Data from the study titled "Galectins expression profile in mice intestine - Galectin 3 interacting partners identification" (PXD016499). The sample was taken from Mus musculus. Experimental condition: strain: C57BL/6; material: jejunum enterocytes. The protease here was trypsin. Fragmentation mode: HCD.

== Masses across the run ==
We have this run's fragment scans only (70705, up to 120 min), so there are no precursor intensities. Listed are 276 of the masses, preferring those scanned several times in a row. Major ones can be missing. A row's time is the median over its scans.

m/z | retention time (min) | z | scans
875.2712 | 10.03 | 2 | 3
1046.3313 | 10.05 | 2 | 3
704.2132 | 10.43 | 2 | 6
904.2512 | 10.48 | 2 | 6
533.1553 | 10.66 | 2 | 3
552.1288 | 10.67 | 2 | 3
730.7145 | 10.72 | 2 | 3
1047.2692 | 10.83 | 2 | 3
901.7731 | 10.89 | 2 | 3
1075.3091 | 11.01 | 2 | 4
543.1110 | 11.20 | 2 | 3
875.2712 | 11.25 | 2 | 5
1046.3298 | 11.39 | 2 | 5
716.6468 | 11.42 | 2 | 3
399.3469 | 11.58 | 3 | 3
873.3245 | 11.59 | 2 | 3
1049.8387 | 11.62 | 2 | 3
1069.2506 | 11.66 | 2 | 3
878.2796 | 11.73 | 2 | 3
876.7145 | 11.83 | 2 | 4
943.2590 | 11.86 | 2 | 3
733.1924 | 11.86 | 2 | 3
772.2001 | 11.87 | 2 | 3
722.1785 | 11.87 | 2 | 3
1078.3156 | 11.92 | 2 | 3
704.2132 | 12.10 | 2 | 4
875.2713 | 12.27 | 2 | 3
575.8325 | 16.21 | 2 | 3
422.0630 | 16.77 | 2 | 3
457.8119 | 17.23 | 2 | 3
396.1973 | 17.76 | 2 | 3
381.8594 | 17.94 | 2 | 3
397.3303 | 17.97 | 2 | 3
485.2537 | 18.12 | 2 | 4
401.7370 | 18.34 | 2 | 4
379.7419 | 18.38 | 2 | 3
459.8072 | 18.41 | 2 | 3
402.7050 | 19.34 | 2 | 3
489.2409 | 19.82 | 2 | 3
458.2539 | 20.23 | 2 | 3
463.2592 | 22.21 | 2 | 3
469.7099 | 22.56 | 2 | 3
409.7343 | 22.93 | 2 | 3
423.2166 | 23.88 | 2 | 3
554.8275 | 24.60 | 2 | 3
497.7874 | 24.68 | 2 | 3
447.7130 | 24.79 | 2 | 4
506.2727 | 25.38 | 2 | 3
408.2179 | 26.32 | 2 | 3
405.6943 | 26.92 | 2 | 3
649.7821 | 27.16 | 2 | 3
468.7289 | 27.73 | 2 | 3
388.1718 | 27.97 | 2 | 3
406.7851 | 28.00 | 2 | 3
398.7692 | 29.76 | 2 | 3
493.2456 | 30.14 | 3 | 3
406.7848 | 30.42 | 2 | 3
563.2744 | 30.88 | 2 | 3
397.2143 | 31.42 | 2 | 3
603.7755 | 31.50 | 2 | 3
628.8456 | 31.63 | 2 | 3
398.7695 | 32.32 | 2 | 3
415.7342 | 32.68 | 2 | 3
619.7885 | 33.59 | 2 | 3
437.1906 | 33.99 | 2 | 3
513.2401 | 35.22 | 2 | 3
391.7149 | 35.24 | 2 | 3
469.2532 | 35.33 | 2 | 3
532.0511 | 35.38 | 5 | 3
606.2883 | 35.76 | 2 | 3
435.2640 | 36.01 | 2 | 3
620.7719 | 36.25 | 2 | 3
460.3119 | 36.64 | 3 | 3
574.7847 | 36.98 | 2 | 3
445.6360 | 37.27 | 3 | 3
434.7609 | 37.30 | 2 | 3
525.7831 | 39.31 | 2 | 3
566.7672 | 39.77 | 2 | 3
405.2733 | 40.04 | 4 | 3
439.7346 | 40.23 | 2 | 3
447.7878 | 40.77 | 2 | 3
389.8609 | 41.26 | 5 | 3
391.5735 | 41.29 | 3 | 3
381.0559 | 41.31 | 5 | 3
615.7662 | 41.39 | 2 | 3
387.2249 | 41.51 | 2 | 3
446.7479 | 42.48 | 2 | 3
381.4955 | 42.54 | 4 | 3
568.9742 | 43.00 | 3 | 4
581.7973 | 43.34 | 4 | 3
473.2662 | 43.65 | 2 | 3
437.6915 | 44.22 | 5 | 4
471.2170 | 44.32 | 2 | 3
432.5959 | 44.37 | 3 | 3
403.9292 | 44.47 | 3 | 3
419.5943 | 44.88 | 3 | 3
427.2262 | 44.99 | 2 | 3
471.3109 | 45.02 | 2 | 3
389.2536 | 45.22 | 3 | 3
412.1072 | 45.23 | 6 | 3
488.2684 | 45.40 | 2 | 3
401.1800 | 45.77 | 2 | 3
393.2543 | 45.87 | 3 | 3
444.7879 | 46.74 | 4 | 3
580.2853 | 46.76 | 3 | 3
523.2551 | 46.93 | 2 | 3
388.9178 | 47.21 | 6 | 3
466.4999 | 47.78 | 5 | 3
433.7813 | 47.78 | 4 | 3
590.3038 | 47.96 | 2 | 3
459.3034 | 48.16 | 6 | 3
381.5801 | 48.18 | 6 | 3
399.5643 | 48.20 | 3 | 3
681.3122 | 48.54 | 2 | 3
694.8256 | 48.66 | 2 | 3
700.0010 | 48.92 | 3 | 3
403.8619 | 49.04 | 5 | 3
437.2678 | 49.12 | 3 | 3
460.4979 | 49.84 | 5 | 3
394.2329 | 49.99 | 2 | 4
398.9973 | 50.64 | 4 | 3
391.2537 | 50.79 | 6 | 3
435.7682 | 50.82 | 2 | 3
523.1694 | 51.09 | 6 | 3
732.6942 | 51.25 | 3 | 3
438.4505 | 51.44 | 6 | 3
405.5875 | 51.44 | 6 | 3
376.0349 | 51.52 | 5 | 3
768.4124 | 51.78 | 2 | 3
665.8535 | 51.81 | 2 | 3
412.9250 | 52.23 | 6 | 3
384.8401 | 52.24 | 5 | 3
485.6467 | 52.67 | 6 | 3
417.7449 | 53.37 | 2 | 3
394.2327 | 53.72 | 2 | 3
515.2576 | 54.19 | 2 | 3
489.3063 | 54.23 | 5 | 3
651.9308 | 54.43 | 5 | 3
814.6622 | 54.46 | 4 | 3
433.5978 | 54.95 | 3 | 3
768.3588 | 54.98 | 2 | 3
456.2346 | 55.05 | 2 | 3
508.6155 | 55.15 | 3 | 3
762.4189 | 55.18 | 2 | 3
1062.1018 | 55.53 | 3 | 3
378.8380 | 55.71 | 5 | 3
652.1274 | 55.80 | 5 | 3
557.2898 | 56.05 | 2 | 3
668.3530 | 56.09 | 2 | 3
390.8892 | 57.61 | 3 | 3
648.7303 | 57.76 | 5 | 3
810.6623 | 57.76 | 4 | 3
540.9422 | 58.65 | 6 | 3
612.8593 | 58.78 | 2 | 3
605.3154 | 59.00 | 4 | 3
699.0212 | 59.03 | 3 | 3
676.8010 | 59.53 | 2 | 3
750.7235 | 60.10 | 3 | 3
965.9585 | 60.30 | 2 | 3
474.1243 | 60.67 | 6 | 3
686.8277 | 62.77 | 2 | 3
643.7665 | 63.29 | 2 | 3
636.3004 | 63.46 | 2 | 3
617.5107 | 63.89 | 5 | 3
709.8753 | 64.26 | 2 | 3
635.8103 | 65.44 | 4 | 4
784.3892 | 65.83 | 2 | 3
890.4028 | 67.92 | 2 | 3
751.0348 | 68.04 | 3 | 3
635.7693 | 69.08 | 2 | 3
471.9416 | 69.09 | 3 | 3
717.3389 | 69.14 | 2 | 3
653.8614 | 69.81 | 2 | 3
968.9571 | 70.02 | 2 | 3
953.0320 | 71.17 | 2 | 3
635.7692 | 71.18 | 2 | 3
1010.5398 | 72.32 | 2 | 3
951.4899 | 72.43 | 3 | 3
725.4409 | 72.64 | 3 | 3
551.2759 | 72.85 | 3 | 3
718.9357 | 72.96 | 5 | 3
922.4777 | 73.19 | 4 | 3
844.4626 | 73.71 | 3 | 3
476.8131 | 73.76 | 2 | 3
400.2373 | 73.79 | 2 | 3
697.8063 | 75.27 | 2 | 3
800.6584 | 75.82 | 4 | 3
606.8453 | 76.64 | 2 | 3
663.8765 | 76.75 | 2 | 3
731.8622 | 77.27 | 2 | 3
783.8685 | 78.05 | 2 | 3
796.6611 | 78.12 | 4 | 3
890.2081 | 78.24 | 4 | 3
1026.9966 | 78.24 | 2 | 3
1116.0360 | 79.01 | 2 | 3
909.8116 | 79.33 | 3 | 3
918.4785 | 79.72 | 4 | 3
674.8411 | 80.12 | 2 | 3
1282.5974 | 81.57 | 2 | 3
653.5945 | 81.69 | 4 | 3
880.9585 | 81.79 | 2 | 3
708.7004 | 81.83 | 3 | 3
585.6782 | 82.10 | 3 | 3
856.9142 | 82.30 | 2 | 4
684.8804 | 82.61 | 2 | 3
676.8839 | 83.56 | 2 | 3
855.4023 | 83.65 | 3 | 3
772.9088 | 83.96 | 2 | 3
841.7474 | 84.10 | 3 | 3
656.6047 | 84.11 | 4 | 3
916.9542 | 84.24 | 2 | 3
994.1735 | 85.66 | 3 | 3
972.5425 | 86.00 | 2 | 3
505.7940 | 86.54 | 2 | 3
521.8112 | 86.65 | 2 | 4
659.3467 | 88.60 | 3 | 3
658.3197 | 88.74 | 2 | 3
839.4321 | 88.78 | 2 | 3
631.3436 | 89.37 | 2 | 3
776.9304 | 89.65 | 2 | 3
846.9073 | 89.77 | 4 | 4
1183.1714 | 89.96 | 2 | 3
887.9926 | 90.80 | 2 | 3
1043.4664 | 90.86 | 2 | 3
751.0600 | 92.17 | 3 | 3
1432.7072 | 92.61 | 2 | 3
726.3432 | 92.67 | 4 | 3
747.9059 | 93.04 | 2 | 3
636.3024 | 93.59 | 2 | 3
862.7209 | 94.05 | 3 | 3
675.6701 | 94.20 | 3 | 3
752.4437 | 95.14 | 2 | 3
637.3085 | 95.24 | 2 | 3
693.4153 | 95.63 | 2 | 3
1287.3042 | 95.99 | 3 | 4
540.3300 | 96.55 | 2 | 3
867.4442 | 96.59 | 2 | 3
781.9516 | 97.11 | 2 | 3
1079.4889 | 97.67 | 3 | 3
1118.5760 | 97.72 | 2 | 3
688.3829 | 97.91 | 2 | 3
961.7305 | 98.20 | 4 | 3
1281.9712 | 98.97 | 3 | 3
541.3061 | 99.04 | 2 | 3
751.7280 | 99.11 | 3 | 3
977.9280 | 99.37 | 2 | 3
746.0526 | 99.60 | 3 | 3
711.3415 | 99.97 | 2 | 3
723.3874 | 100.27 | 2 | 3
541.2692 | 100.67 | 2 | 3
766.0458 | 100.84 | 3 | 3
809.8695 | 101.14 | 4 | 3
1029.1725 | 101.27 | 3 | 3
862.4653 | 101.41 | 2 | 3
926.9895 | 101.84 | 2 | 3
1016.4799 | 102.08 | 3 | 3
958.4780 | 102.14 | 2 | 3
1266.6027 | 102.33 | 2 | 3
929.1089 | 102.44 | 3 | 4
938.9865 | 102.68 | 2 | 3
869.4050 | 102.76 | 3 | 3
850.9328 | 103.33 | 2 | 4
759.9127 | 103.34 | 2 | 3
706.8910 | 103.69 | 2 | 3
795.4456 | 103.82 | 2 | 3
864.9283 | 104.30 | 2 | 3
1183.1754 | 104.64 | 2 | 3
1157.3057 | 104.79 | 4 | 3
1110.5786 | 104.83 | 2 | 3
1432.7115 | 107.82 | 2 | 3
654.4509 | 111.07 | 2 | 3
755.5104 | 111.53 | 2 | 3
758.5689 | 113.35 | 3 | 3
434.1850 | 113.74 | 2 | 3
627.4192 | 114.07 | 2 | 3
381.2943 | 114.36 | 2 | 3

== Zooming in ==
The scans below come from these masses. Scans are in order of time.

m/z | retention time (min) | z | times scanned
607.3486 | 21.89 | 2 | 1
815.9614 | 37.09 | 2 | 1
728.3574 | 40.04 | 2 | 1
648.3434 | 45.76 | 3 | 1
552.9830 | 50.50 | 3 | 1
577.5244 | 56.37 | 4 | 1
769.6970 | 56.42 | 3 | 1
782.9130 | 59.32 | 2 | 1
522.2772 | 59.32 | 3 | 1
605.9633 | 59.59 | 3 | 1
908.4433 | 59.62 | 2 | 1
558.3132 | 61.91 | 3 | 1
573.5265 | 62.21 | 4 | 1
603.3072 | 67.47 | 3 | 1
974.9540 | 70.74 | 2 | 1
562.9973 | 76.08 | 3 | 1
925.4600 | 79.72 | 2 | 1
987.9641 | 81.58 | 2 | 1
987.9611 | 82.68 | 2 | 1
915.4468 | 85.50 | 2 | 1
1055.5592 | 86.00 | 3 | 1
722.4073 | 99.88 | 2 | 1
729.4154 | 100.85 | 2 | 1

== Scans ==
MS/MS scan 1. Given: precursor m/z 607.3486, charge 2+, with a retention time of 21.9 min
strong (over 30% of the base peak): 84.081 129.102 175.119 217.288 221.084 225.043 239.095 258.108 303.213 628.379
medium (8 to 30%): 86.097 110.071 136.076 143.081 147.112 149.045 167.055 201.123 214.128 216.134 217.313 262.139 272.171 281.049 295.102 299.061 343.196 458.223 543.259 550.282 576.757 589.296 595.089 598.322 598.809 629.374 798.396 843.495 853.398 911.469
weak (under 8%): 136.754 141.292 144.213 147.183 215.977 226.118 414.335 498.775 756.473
Interpreted peaks: 175.12 [y1], 303.21 [y2], 628.38 [y5], 756.47 [y6], 843.50 [y7], 143.08 [b2], 258.11 [b3], 458.22 [b5], 911.47 [b9], 84.08 [immonium K-NH3], 86.10 [immonium L/I]
Interpretation: AADLSKPIDKR
Confidence: confident
Other candidates: none in contention

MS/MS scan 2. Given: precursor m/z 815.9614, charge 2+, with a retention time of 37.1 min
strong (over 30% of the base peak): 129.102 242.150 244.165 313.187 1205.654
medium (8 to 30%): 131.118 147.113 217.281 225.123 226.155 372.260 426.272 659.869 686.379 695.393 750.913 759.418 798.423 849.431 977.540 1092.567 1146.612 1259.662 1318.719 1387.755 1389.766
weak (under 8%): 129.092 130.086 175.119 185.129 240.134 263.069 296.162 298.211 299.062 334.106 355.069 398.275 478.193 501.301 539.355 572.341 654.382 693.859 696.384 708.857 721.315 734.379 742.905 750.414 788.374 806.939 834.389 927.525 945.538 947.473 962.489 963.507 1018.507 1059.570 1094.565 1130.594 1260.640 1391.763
Interpreted peaks: 147.11 [y1], 244.17 [y2], 372.26 [y3], 501.30 [y4], 572.34 [y5], 686.38 [y6], 977.54 [y8], 1092.57 [y9], 1205.65 [y10], 1318.72 [y11], 659.87 [y11 2+], 1389.77 [y12], 695.39 [y12 2+], 759.42 [y13 2+], 242.15 [b2], 313.19 [b3], 426.27 [b4], 539.36 [b5], 654.38 [b6], 945.54 [b8], 1059.57 [b9], 1259.66 [b11], 1387.76 [b12], 742.91 [b13 2+], 129.10 [y1-H2O], 130.09 [y1-NH3], 226.16 [y2-H2O], 750.41 [y13-H2O 2+], 750.91 [y13-NH3 2+], 225.12 [b2-NH3], 296.16 [b3-NH3], 927.53 [b8-H2O], 398.28 [a4], 185.13 [internal AL], 298.21 [internal ALL], 478.19 [internal YNAE]
Interpretation: IQALLDKYNAEKPK
Confidence: confident
Other candidates: none in contention

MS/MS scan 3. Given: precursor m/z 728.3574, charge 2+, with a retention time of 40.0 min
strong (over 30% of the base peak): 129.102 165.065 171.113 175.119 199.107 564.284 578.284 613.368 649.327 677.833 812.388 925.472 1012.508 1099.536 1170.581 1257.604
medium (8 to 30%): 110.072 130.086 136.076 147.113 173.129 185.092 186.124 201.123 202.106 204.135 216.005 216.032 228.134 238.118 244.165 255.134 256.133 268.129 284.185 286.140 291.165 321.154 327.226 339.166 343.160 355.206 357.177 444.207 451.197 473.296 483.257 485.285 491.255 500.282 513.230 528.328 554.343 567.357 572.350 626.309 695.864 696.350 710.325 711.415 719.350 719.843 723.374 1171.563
Interpreted peaks: 175.12 [y1], 491.26 [y4], 578.28 [y5], 649.33 [y6], 812.39 [y7], 925.47 [y8], 1012.51 [y9], 1099.54 [y10], 1170.58 [y11], 1257.60 [y12], 677.83 [y13 2+], 199.11 [b2], 286.14 [b3], 357.18 [b4], 444.21 [b5], 268.13 [b3-H2O], 339.17 [b4-H2O], 513.23 [b6-H2O], 626.31 [b7-H2O], 171.11 [a2], 719.35 [prec-H2O 2+], 719.84 [prec-NH3 2+], 173.13 [internal SL-CO], 185.09 [internal PS], 201.12 [internal SL], 343.16 [internal PSAS], 136.08 [immonium Y]
Interpretation: TPSASSLYASSTQR
Confidence: confident
Other candidates: none in contention

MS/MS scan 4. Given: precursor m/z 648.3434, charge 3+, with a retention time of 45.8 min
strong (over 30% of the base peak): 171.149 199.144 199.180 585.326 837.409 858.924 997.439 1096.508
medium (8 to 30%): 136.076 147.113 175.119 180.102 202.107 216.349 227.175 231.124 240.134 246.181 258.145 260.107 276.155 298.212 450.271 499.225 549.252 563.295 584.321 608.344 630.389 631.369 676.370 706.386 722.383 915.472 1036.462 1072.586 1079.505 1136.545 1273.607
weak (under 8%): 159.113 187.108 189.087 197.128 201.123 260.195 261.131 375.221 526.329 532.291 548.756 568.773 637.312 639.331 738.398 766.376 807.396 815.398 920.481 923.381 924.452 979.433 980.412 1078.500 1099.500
Interpreted peaks: 147.11 [y1], 276.16 [y2], 375.22 [y3], 738.40 [y6], 924.45 [y8], 1136.55 [y10], 568.77 [y10 2+], 1273.61 [y11], 637.31 [y11 2+], 815.40 [y14 2+], 858.92 [y15 2+], 915.47 [y16 2+], 227.18 [b2], 258.15 [y2-H2O], 261.13 [y4-NH3 2+], 1072.59 [b10-H2O], 199.18 [a2], 136.08 [immonium Y]
Interpretation: ILSVEKHPDADSLYVEK
Confidence: confident
Other candidates: none in contention
Likely interfering peptide: VVVC(cam)DNGTGFVK, charge 2, m/z 647.83; its peaks: 199.14 [b2], 246.18 [y2], 298.21 [b3], 450.27 [y4], 608.34 [y6], 722.38 [y7], 837.41 [y8], 997.44 [y9], 1096.51 [y10]

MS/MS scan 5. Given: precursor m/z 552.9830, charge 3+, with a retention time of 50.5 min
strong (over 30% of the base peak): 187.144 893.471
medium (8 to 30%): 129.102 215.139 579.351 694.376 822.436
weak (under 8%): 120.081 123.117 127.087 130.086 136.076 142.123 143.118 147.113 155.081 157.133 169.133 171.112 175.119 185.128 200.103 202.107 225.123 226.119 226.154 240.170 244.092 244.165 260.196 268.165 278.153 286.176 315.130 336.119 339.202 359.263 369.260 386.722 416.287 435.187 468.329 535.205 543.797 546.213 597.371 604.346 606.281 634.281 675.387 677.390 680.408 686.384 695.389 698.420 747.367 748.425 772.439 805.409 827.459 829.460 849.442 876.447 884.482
Interpreted peaks: 147.11 [y1], 278.15 [y2], 604.35 [y6], 675.39 [y7], 772.44 [y8], 386.72 [y8 2+], 829.46 [y9], 369.26 [b3], 468.33 [b4], 597.37 [b5], 698.42 [b6], 827.46 [b7], 884.48 [b8], 129.10 [y1-H2O], 130.09 [y1-NH3], 120.08 [b2-NH3 2+], 226.15 [b4-NH3 2+], 680.41 [b6-H2O]
Interpretation: RVLVETEGPAGVAVMK selected as M+1
Confidence: probable
Other candidates: none in contention

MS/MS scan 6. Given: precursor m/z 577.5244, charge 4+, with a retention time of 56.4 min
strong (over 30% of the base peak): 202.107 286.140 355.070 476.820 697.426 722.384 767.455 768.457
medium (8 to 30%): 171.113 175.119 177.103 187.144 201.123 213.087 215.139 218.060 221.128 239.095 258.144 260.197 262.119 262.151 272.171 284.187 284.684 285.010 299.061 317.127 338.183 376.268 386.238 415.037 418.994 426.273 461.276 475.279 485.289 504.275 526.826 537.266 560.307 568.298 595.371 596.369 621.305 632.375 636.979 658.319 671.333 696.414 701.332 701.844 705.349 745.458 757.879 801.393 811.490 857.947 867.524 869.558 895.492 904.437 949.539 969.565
Interpreted peaks: 537.27 [y4], 722.38 [y6], 701.33 [y12 2+], 757.88 [y13 2+], 801.39 [y14 2+], 857.95 [y15 2+], 621.31 [y16 3+], 218.06 [b2], 317.13 [b3], 705.35 [y6-NH3]
Interpretation: C(cam)GVEM(ox)LSLHDAENIGKENFK
Confidence: probable
Other candidates: none in contention

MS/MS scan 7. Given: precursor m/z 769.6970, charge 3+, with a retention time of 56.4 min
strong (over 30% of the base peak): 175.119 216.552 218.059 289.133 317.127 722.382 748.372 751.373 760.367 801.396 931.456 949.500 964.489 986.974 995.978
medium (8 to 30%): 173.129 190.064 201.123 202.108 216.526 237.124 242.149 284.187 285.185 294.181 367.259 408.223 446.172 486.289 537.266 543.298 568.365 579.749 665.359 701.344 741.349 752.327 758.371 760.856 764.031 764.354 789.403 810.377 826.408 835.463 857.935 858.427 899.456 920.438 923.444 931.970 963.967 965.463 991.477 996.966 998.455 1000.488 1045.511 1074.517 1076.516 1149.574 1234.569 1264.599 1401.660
The same neutral mass as scan 6, in a different charge state and at about the same time. Recurring here: that scan's b2, b3, y4, y6, y12 2+, y14 2+ and y15 2+.
Interpreted peaks: 294.18 [y2], 408.22 [y3], 537.27 [y4], 665.36 [y5], 722.38 [y6], 835.46 [y7], 949.50 [y8], 1149.57 [y10], 1264.60 [y11], 1401.66 [y12], 701.34 [y12 2+], 801.40 [y14 2+], 857.94 [y15 2+], 931.46 [y16 2+], 995.98 [y17 2+], 1045.51 [y18 2+], 218.06 [b2], 317.13 [b3], 446.17 [b4], 579.75 [b10 2+], 899.46 [y16-CH4SO 2+], 986.97 [y17-H2O 2+], 998.46 [b18-H2O 2+], 190.06 [a2], 289.13 [a3], 173.13 [internal LS-CO], 201.12 [internal LS]
Interpretation: C(cam)GVEM(ox)LSLHDAENIGKENFK
Confidence: confident
Other candidates: none in contention

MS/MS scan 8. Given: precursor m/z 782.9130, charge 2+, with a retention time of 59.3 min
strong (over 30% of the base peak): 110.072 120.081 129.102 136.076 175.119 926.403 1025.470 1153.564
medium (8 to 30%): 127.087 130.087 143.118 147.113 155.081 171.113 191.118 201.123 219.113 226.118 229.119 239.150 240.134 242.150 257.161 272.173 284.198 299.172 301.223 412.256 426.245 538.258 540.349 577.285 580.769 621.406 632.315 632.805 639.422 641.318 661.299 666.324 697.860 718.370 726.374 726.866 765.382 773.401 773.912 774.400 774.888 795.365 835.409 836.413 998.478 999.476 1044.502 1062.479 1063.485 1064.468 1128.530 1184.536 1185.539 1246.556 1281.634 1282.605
Interpreted peaks: 175.12 [y1], 538.26 [y4], 666.32 [y5], 795.37 [y6], 926.40 [y7], 1025.47 [y8], 1153.56 [y9], 577.29 [y9 2+], 1281.63 [y10], 641.32 [y10 2+], 697.86 [y11 2+], 726.37 [y12 2+], 171.11 [b2], 284.20 [b3], 412.26 [b4], 540.35 [b5], 639.42 [b6], 632.32 [y10-H2O 2+], 632.81 [y10-NH3 2+], 621.41 [b6-H2O], 143.12 [a2], 773.91 [prec-H2O 2+], 774.40 [prec-NH3 2+], 242.15 [internal IQ], 257.16 [internal QK], 299.17 [internal GIQ], 120.08 [immonium F]
Interpretation: LGIQKVMEQTFDR
Confidence: confident
Other candidates: none in contention

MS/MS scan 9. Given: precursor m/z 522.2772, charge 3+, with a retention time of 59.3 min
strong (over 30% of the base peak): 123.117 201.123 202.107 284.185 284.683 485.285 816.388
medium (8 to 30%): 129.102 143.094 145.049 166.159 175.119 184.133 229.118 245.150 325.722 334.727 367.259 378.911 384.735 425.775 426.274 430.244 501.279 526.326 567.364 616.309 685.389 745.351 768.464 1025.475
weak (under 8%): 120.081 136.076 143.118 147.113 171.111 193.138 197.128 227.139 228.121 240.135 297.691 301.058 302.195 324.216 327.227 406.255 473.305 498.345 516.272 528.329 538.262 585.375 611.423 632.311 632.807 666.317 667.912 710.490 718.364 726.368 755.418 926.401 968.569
The same neutral mass as scan 8, at another charge and at about the same time. The peaks in common include scan 8's b2, y1, y4, y5, y7, y8 and y12 2+.
Interpreted peaks: 175.12 [y1], 538.26 [y4], 666.32 [y5], 926.40 [y7], 1025.48 [y8], 726.37 [y12 2+], 171.11 [b2], 632.31 [y10-H2O 2+], 632.81 [y10-NH3 2+], 143.12 [a2], 516.27 [prec-H2O 3+], 120.08 [immonium F]
Interpretation: LGIQKVMEQTFDR
Confidence: probable
Other candidates: none in contention
Likely interfering peptide: DLAEDAPWK, charge 2, m/z 522.75; its peaks: 147.11 [y1], 229.12 [b2], 430.24 [y3], 501.28 [y4], 616.31 [y5], 745.35 [y6], 816.39 [y7]

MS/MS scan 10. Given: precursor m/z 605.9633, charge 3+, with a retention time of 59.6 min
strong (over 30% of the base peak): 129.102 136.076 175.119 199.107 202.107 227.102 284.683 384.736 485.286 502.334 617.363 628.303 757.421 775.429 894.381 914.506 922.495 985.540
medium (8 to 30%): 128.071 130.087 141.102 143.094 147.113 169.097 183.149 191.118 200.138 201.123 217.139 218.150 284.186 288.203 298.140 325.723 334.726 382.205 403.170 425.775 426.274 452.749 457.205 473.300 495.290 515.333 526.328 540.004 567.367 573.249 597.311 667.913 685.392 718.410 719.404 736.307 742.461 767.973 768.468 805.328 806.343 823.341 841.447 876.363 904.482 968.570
Interpreted peaks: 175.12 [y1], 288.20 [y2], 502.33 [y4], 617.36 [y5], 718.41 [y6], 775.43 [y7], 922.50 [y8], 573.25 [b5], 736.31 [b6], 823.34 [b7], 894.38 [b8], 757.42 [y7-H2O], 904.48 [y8-H2O], 452.75 [y8-H2O 2+], 805.33 [b7-H2O], 403.17 [b7-H2O 2+], 876.36 [b8-H2O], 136.08 [immonium Y]
Interpretation: KEEADYSAFGTDTLIR
Confidence: confident
Other candidates: none in contention

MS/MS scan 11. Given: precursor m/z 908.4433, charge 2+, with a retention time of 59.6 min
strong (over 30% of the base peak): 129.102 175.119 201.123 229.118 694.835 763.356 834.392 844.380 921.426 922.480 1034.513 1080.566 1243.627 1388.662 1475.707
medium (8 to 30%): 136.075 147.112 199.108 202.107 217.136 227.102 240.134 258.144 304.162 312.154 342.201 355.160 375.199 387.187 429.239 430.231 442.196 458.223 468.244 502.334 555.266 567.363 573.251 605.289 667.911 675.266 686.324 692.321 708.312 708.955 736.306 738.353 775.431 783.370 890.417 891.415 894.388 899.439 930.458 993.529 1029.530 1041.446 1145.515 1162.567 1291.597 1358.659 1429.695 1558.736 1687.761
Same neutral mass as scan 10, at another charge and at about the same time. The peaks in common include scan 10's b5, b6, b8, y1, y4 and y7.
Interpreted peaks: 175.12 [y1], 502.33 [y4], 775.43 [y7], 993.53 [y9], 1080.57 [y10], 1243.63 [y11], 1358.66 [y12], 1429.70 [y13], 1558.74 [y14], 1687.76 [y15], 258.14 [b2], 387.19 [b3], 458.22 [b4], 573.25 [b5], 736.31 [b6], 894.39 [b8], 1041.45 [b9], 240.13 [b2-H2O], 430.23 [a4], 899.44 [prec-H2O 2+], 136.08 [immonium Y]
Interpretation: KEEADYSAFGTDTLIR
Confidence: confident
Other candidates: none in contention

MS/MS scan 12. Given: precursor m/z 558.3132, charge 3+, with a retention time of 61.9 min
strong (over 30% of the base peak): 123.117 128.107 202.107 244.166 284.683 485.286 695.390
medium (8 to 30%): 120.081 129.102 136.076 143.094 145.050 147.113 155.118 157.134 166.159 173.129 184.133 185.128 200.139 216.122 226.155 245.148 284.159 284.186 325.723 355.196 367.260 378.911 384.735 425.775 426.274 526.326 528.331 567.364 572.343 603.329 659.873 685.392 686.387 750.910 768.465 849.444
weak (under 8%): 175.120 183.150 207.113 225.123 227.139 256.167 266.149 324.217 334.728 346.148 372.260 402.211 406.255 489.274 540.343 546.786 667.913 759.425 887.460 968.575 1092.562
Against scan 2, the neutral mass is about 42.01 Da heavier. Shared peaks include that scan's y2, y3, y5, y6, y9, y11 2+, y12 2+ and y13 2+. Moved by the same mass: that scan's b2 to 284.16, b3 to 355.20.
Interpreted peaks: 147.11 [y1], 244.17 [y2], 372.26 [y3], 572.34 [y5], 686.39 [y6], 849.44 [y7], 489.27 [y8 2+], 1092.56 [y9], 546.79 [y9 2+], 603.33 [y10 2+], 659.87 [y11 2+], 695.39 [y12 2+], 759.43 [y13 2+], 284.16 [b2], 355.20 [b3], 129.10 [y1-H2O], 226.16 [y2-H2O], 227.14 [y2-NH3], 750.91 [y13-NH3 2+], 266.15 [b2-H2O], 128.11 [a1], 256.17 [a2], 136.08 [immonium Y]
Interpretation: (ac)-IQALLDKYNAEKPK
Confidence: likely
Other candidates: none in contention

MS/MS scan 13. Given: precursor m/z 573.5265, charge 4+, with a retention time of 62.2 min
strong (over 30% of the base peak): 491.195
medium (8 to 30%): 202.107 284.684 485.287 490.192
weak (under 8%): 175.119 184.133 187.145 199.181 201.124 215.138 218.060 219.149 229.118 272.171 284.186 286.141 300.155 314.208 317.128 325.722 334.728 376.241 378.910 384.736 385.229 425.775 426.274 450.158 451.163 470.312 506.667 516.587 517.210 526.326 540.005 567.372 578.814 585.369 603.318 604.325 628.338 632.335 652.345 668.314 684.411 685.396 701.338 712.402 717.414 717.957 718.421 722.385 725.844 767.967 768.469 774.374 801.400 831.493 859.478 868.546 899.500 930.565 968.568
Against scan 6, this peptide measures about 15.99 Da lighter. Shared peaks include that scan's b2, b3, y6, y12 2+ and y14 2+.
Interpreted peaks: 722.39 [y6], 701.34 [y12 2+], 801.40 [y14 2+], 218.06 [b2], 317.13 [b3]
Interpretation: C(cam)GVEMLSLHDAENIGKENFK
Confidence: probable
Other candidates: none in contention

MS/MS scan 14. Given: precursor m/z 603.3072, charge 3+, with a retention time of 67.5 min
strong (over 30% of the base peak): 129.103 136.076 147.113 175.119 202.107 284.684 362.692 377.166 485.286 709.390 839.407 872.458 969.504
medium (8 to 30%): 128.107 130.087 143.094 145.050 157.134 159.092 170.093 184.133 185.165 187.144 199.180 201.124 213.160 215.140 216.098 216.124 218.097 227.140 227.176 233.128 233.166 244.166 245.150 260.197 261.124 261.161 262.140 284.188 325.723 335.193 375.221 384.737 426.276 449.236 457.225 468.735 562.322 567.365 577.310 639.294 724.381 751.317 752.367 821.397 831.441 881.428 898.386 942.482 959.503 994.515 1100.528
Interpreted peaks: 147.11 [y1], 335.19 [y3], 449.24 [y4], 562.32 [y5], 709.39 [y6], 872.46 [y7], 969.50 [y8], 639.29 [b5], 752.37 [b6], 839.41 [b7], 468.74 [b8 2+], 129.10 [y1-H2O], 130.09 [y1-NH3], 159.09 [y3-H2O 2+], 821.40 [b7-H2O], 724.38 [a6], 136.08 [immonium Y]
Interpretation: FDRGYISPYFINTSK
Confidence: confident
Other candidates: none in contention

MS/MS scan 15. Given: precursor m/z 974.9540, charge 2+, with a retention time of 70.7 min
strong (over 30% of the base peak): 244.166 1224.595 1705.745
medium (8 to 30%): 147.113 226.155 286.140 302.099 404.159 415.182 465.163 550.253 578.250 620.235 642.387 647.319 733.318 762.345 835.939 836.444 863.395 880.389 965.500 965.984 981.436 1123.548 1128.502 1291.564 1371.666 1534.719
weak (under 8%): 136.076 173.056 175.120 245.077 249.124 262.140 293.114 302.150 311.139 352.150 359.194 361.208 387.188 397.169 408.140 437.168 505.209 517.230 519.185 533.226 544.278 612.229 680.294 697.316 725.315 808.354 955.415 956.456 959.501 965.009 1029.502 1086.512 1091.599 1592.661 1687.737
Interpreted peaks: 147.11 [y1], 244.17 [y2], 359.19 [y3], 647.32 [y5], 762.35 [y6], 863.40 [y7], 1123.55 [y9], 1224.60 [y10], 1371.67 [y11], 1534.72 [y12], 286.14 [b3], 415.18 [b4], 578.25 [b5], 725.32 [b6], 1086.51 [b9], 1705.75 [b14], 226.16 [y2-H2O], 397.17 [b4-H2O], 808.35 [b7-H2O], 955.42 [b8-H2O], 1687.74 [b14-H2O], 387.19 [a4], 550.25 [a5], 697.32 [a6], 173.06 [internal GD], 245.08 [internal DE], 249.12 [internal FT], 293.11 [internal EY], 302.10 [internal GDE], 311.14 [internal YF], 404.16 [internal DC(cam)K], 408.14 [internal DEY], 465.16 [internal GDEY], 505.21 [internal TDC(cam)K], 519.19 [internal DC(cam)KD], 136.08 [immonium Y]
Interpretation: IGDEYFTFITDC(cam)KDPK
Confidence: confident
Other candidates: none in contention

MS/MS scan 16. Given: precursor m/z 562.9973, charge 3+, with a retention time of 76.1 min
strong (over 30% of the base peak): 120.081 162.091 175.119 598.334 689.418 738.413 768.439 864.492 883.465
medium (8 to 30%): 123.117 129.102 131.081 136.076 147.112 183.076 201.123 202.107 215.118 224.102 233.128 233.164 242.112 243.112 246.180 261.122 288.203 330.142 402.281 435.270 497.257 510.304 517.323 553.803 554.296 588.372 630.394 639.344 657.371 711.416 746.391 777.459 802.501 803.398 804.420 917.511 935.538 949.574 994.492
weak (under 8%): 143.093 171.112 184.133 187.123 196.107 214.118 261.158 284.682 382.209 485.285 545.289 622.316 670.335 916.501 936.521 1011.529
Interpreted peaks: 147.11 [y1], 246.18 [y2], 588.37 [y6], 689.42 [y7], 802.50 [y8], 949.57 [y9], 639.34 [b6], 738.41 [b7], 129.10 [y1-H2O], 657.37 [y13-NH3 2+], 622.32 [b6-NH3], 201.12 [a2], 382.21 [internal PANV], 120.08 [immonium F]
Interpretation: DIKPANVFITATGIVK
Confidence: probable
Other candidates: none in contention

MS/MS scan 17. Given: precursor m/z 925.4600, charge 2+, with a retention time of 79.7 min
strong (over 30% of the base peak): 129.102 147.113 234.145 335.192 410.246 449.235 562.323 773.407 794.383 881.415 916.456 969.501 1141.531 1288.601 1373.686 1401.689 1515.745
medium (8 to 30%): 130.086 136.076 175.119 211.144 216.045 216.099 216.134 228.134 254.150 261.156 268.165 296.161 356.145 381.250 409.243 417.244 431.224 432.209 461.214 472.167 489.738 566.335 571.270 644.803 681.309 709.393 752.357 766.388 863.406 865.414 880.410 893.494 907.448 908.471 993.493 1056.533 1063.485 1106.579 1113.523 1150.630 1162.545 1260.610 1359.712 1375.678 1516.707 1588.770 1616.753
Relative to scan 14, the neutral mass is about 42.01 Da heavier. Shared peaks include that scan's y1, y3, y4, y5, y6 and y8. Shifted by that mass, divided by the ion's charge: scan 14's b6 to 794.38, b7 to 881.42, b8 2+ to 489.74.
Interpreted peaks: 147.11 [y1], 234.15 [y2], 335.19 [y3], 449.24 [y4], 562.32 [y5], 709.39 [y6], 969.50 [y8], 1056.53 [y9], 773.41 [y13 2+], 461.21 [b3], 794.38 [b6], 881.42 [b7], 489.74 [b8 2+], 1141.53 [b9], 571.27 [b9 2+], 1288.60 [b10], 644.80 [b10 2+], 1401.69 [b11], 129.10 [y1-H2O], 130.09 [y1-NH3], 216.13 [y2-H2O], 431.22 [y4-H2O], 432.21 [y4-NH3], 863.41 [b7-H2O], 766.39 [a6], 1260.61 [a10], 1373.69 [a11], 916.46 [prec-H2O 2+], 216.10 [internal NT], 228.13 [internal IN], 136.08 [immonium Y]
Interpretation: (ac)-FDRGYISPYFINTSK
Confidence: possible
Other candidates: none in contention

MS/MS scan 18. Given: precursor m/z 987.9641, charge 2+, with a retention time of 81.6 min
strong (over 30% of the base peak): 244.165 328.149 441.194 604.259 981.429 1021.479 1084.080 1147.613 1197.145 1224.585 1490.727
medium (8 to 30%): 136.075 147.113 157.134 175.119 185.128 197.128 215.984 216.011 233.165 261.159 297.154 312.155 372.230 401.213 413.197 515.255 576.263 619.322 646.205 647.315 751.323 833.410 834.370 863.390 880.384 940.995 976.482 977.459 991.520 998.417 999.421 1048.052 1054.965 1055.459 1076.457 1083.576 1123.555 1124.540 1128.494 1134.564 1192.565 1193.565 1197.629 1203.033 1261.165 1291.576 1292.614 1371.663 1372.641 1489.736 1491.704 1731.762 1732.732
Against scan 15, the neutral mass is about 26.02 Da heavier. The peaks in common include that scan's y1, y2, y5, y7, y9, y10 and y11. Moved by the same mass: that scan's b3 to 312.16, b4 to 441.19, b5 to 604.26, b6 to 751.32, b14 to 1731.76.
Interpreted peaks: 147.11 [y1], 244.17 [y2], 647.32 [y5], 863.39 [y7], 976.48 [y8], 1123.56 [y9], 1224.59 [y10], 1371.66 [y11], 197.13 [b2], 312.16 [b3], 441.19 [b4], 604.26 [b5], 751.32 [b6], 1731.76 [b14], 834.37 [b7-H2O], 981.43 [b8-H2O], 576.26 [a5], 136.08 [immonium Y]
Interpretation: (+26)-IGDEYFTFITDC(cam)KDPK
Confidence: probable
Other candidates: none in contention

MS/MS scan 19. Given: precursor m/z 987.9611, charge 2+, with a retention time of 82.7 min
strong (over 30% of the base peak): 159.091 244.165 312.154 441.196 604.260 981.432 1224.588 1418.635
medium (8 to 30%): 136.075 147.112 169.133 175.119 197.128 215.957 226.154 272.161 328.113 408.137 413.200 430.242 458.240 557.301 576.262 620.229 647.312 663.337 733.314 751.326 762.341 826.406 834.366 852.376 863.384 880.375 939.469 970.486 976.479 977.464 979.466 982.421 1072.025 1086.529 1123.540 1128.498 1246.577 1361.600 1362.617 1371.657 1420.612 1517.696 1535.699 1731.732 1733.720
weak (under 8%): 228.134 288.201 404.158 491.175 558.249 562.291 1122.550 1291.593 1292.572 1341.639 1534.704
The same precursor as scan 18. Recurring here: scan 18's y1, y2, y5, y7, y8, y9, y10 and y11.
Interpreted peaks: 147.11 [y1], 244.17 [y2], 647.31 [y5], 762.34 [y6], 863.38 [y7], 976.48 [y8], 1123.54 [y9], 1224.59 [y10], 1371.66 [y11], 1534.70 [y12], 197.13 [b2], 312.15 [b3], 441.20 [b4], 604.26 [b5], 751.33 [b6], 852.38 [b7], 226.15 [y2-H2O], 1517.70 [y12-NH3], 733.31 [b6-H2O], 834.37 [b7-H2O], 981.43 [b8-H2O], 169.13 [a2], 413.20 [a4], 576.26 [a5], 404.16 [internal DC(cam)K], 408.14 [internal DEY], 136.08 [immonium Y], 1535.70 [y12 13C]
Interpretation: (+26)-IGDEYFTFITDC(cam)KDPK
Confidence: probable
Other candidates: none in contention

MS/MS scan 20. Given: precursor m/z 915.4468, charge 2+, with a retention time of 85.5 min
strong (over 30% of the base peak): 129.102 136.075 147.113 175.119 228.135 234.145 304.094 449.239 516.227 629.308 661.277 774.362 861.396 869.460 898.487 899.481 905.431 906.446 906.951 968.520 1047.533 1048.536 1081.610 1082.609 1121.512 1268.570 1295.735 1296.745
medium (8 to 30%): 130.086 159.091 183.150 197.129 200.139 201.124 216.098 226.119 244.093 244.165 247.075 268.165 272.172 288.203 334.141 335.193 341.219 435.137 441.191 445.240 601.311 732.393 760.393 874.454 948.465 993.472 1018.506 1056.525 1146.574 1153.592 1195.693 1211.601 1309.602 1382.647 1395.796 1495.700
Compared with scan 14, this peptide measures about 21.98 Da heavier. Recurring here: scan 14's y1, y3 and y4. Moved by the same mass: scan 14's b5 to 661.28, b6 to 774.36, b7 to 861.40.
Interpreted peaks: 147.11 [y1], 234.15 [y2], 335.19 [y3], 449.24 [y4], 1056.53 [y9], 441.19 [b3], 661.28 [b5], 774.36 [b6], 861.40 [b7], 1121.51 [b9], 1268.57 [b10], 1495.70 [b12], 129.10 [y1-H2O], 130.09 [y1-NH3], 906.45 [prec-H2O 2+], 906.95 [prec-NH3 2+], 136.08 [immonium Y]
Interpretation: FDRGYISPYFINTSK with a sodium ion in place of a proton (+21.982 Da); the site is not settled
Confidence: probable
Other candidates: none in contention

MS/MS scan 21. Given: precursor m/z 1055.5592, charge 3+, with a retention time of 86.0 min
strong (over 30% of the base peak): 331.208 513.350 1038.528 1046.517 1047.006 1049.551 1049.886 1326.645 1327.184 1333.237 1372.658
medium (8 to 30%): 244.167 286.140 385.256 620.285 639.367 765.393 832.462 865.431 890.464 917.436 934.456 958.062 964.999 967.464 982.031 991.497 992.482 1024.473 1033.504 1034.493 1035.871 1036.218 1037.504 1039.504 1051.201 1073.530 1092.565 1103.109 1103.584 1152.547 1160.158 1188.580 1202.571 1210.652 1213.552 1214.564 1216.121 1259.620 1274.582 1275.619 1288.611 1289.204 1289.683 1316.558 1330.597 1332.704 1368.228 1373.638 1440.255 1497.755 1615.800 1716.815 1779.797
Interpreted peaks: 385.26 [y3], 513.35 [y4], 639.37 [y11 2+], 832.46 [y14 2+], 982.03 [y17 2+], 1103.11 [y19 2+], 1289.20 [y23 2+], 1332.70 [y24 2+], 1368.23 [y25 2+], 1440.26 [y27 2+], 1497.76 [y28 2+], 286.14 [b2], 1073.53 [b11], 1202.57 [b12], 1326.65 [b25 2+], 1049.55 [prec-H2O 3+], 1049.89 [prec-NH3 3+]
Interpretation: (ac)-KDGSASGTTLLEALDC(cam)ILPPTRPTDKPLR
Confidence: unlikely
Other candidates: K(ac)DGSASGTTLLEALDC(cam)ILPPTRPTDKPLR - unlikely
The doubt is over which residue is modified.

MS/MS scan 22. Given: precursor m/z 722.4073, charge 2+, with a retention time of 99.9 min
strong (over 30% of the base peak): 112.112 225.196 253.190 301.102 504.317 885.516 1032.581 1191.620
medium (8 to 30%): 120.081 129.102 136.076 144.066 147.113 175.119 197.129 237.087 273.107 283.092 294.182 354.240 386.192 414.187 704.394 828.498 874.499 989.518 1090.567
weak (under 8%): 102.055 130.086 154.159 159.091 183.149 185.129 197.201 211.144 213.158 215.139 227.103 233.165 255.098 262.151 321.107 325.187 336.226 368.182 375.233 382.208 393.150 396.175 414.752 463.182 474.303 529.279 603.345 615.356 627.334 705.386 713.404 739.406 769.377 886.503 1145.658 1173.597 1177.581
Interpreted peaks: 175.12 [y1], 262.15 [y2], 375.23 [y3], 474.30 [y4], 603.35 [y5], 704.39 [y6], 874.50 [y8], 989.52 [y9], 1090.57 [y10], 1191.62 [y11], 253.19 [b2], 354.24 [b3], 627.33 [b6], 1173.60 [y11-H2O], 336.23 [b3-H2O], 112.11 [a1], 225.20 [a2], 713.40 [prec-H2O 2+], 197.13 [internal LT-H2O], 213.16 [internal VI], 215.14 [internal LT], 102.06 [immonium E]
Interpretation: (+26)-ILTTDGLTEVISR
Confidence: likely
Other candidates: none in contention

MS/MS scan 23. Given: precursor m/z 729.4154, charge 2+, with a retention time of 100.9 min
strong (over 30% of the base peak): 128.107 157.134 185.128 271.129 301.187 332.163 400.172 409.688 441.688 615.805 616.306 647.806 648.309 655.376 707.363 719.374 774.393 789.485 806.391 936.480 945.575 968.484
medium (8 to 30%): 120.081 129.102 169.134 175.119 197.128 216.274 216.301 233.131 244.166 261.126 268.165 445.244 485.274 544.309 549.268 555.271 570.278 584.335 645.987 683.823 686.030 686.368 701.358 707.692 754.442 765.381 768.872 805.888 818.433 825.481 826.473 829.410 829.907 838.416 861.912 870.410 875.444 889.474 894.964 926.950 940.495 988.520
Interpreted peaks: 789.49 [y7], 945.58 [y9], 271.13 [b2], 400.17 [b3], 570.28 [b5], 129.10 [y1-H2O], 128.11 [a1]
Interpretation: (ac)-LDELGVPLYAVVK
Confidence: unlikely
Other candidates: none in contention

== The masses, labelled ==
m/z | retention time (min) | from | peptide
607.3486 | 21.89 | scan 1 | AADLSKPIDKR
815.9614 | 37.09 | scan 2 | IQALLDKYNAEKPK
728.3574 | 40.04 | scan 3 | TPSASSLYASSTQR
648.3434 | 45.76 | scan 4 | ILSVEKHPDADSLYVEK
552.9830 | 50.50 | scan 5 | RVLVETEGPAGVAVMK selected as M+1
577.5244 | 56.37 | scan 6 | C(cam)GVEM(ox)LSLHDAENIGKENFK
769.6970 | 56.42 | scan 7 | C(cam)GVEM(ox)LSLHDAENIGKENFK
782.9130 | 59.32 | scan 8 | LGIQKVMEQTFDR
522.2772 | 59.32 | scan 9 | LGIQKVMEQTFDR
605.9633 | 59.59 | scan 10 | KEEADYSAFGTDTLIR
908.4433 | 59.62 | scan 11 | KEEADYSAFGTDTLIR
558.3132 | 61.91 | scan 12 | (ac)-IQALLDKYNAEKPK (uncertain)
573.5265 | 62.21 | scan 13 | C(cam)GVEMLSLHDAENIGKENFK
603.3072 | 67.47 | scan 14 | FDRGYISPYFINTSK
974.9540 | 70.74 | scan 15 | IGDEYFTFITDC(cam)KDPK
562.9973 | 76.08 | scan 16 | DIKPANVFITATGIVK
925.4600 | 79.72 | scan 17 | (ac)-FDRGYISPYFINTSK (uncertain)
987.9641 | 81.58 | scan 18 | (+26)-IGDEYFTFITDC(cam)KDPK
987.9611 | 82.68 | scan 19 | (+26)-IGDEYFTFITDC(cam)KDPK
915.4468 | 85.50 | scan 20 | FDRGYISPYFINTSK, carrying a sodium ion in place of a proton (+21.982 Da) at an undetermined site
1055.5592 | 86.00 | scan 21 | (ac)-KDGSASGTTLLEALDC(cam)ILPPTRPTDKPLR (only a guess)
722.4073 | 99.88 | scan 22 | (+26)-ILTTDGLTEVISR (uncertain)
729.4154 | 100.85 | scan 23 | (ac)-LDELGVPLYAVVK (only a guess)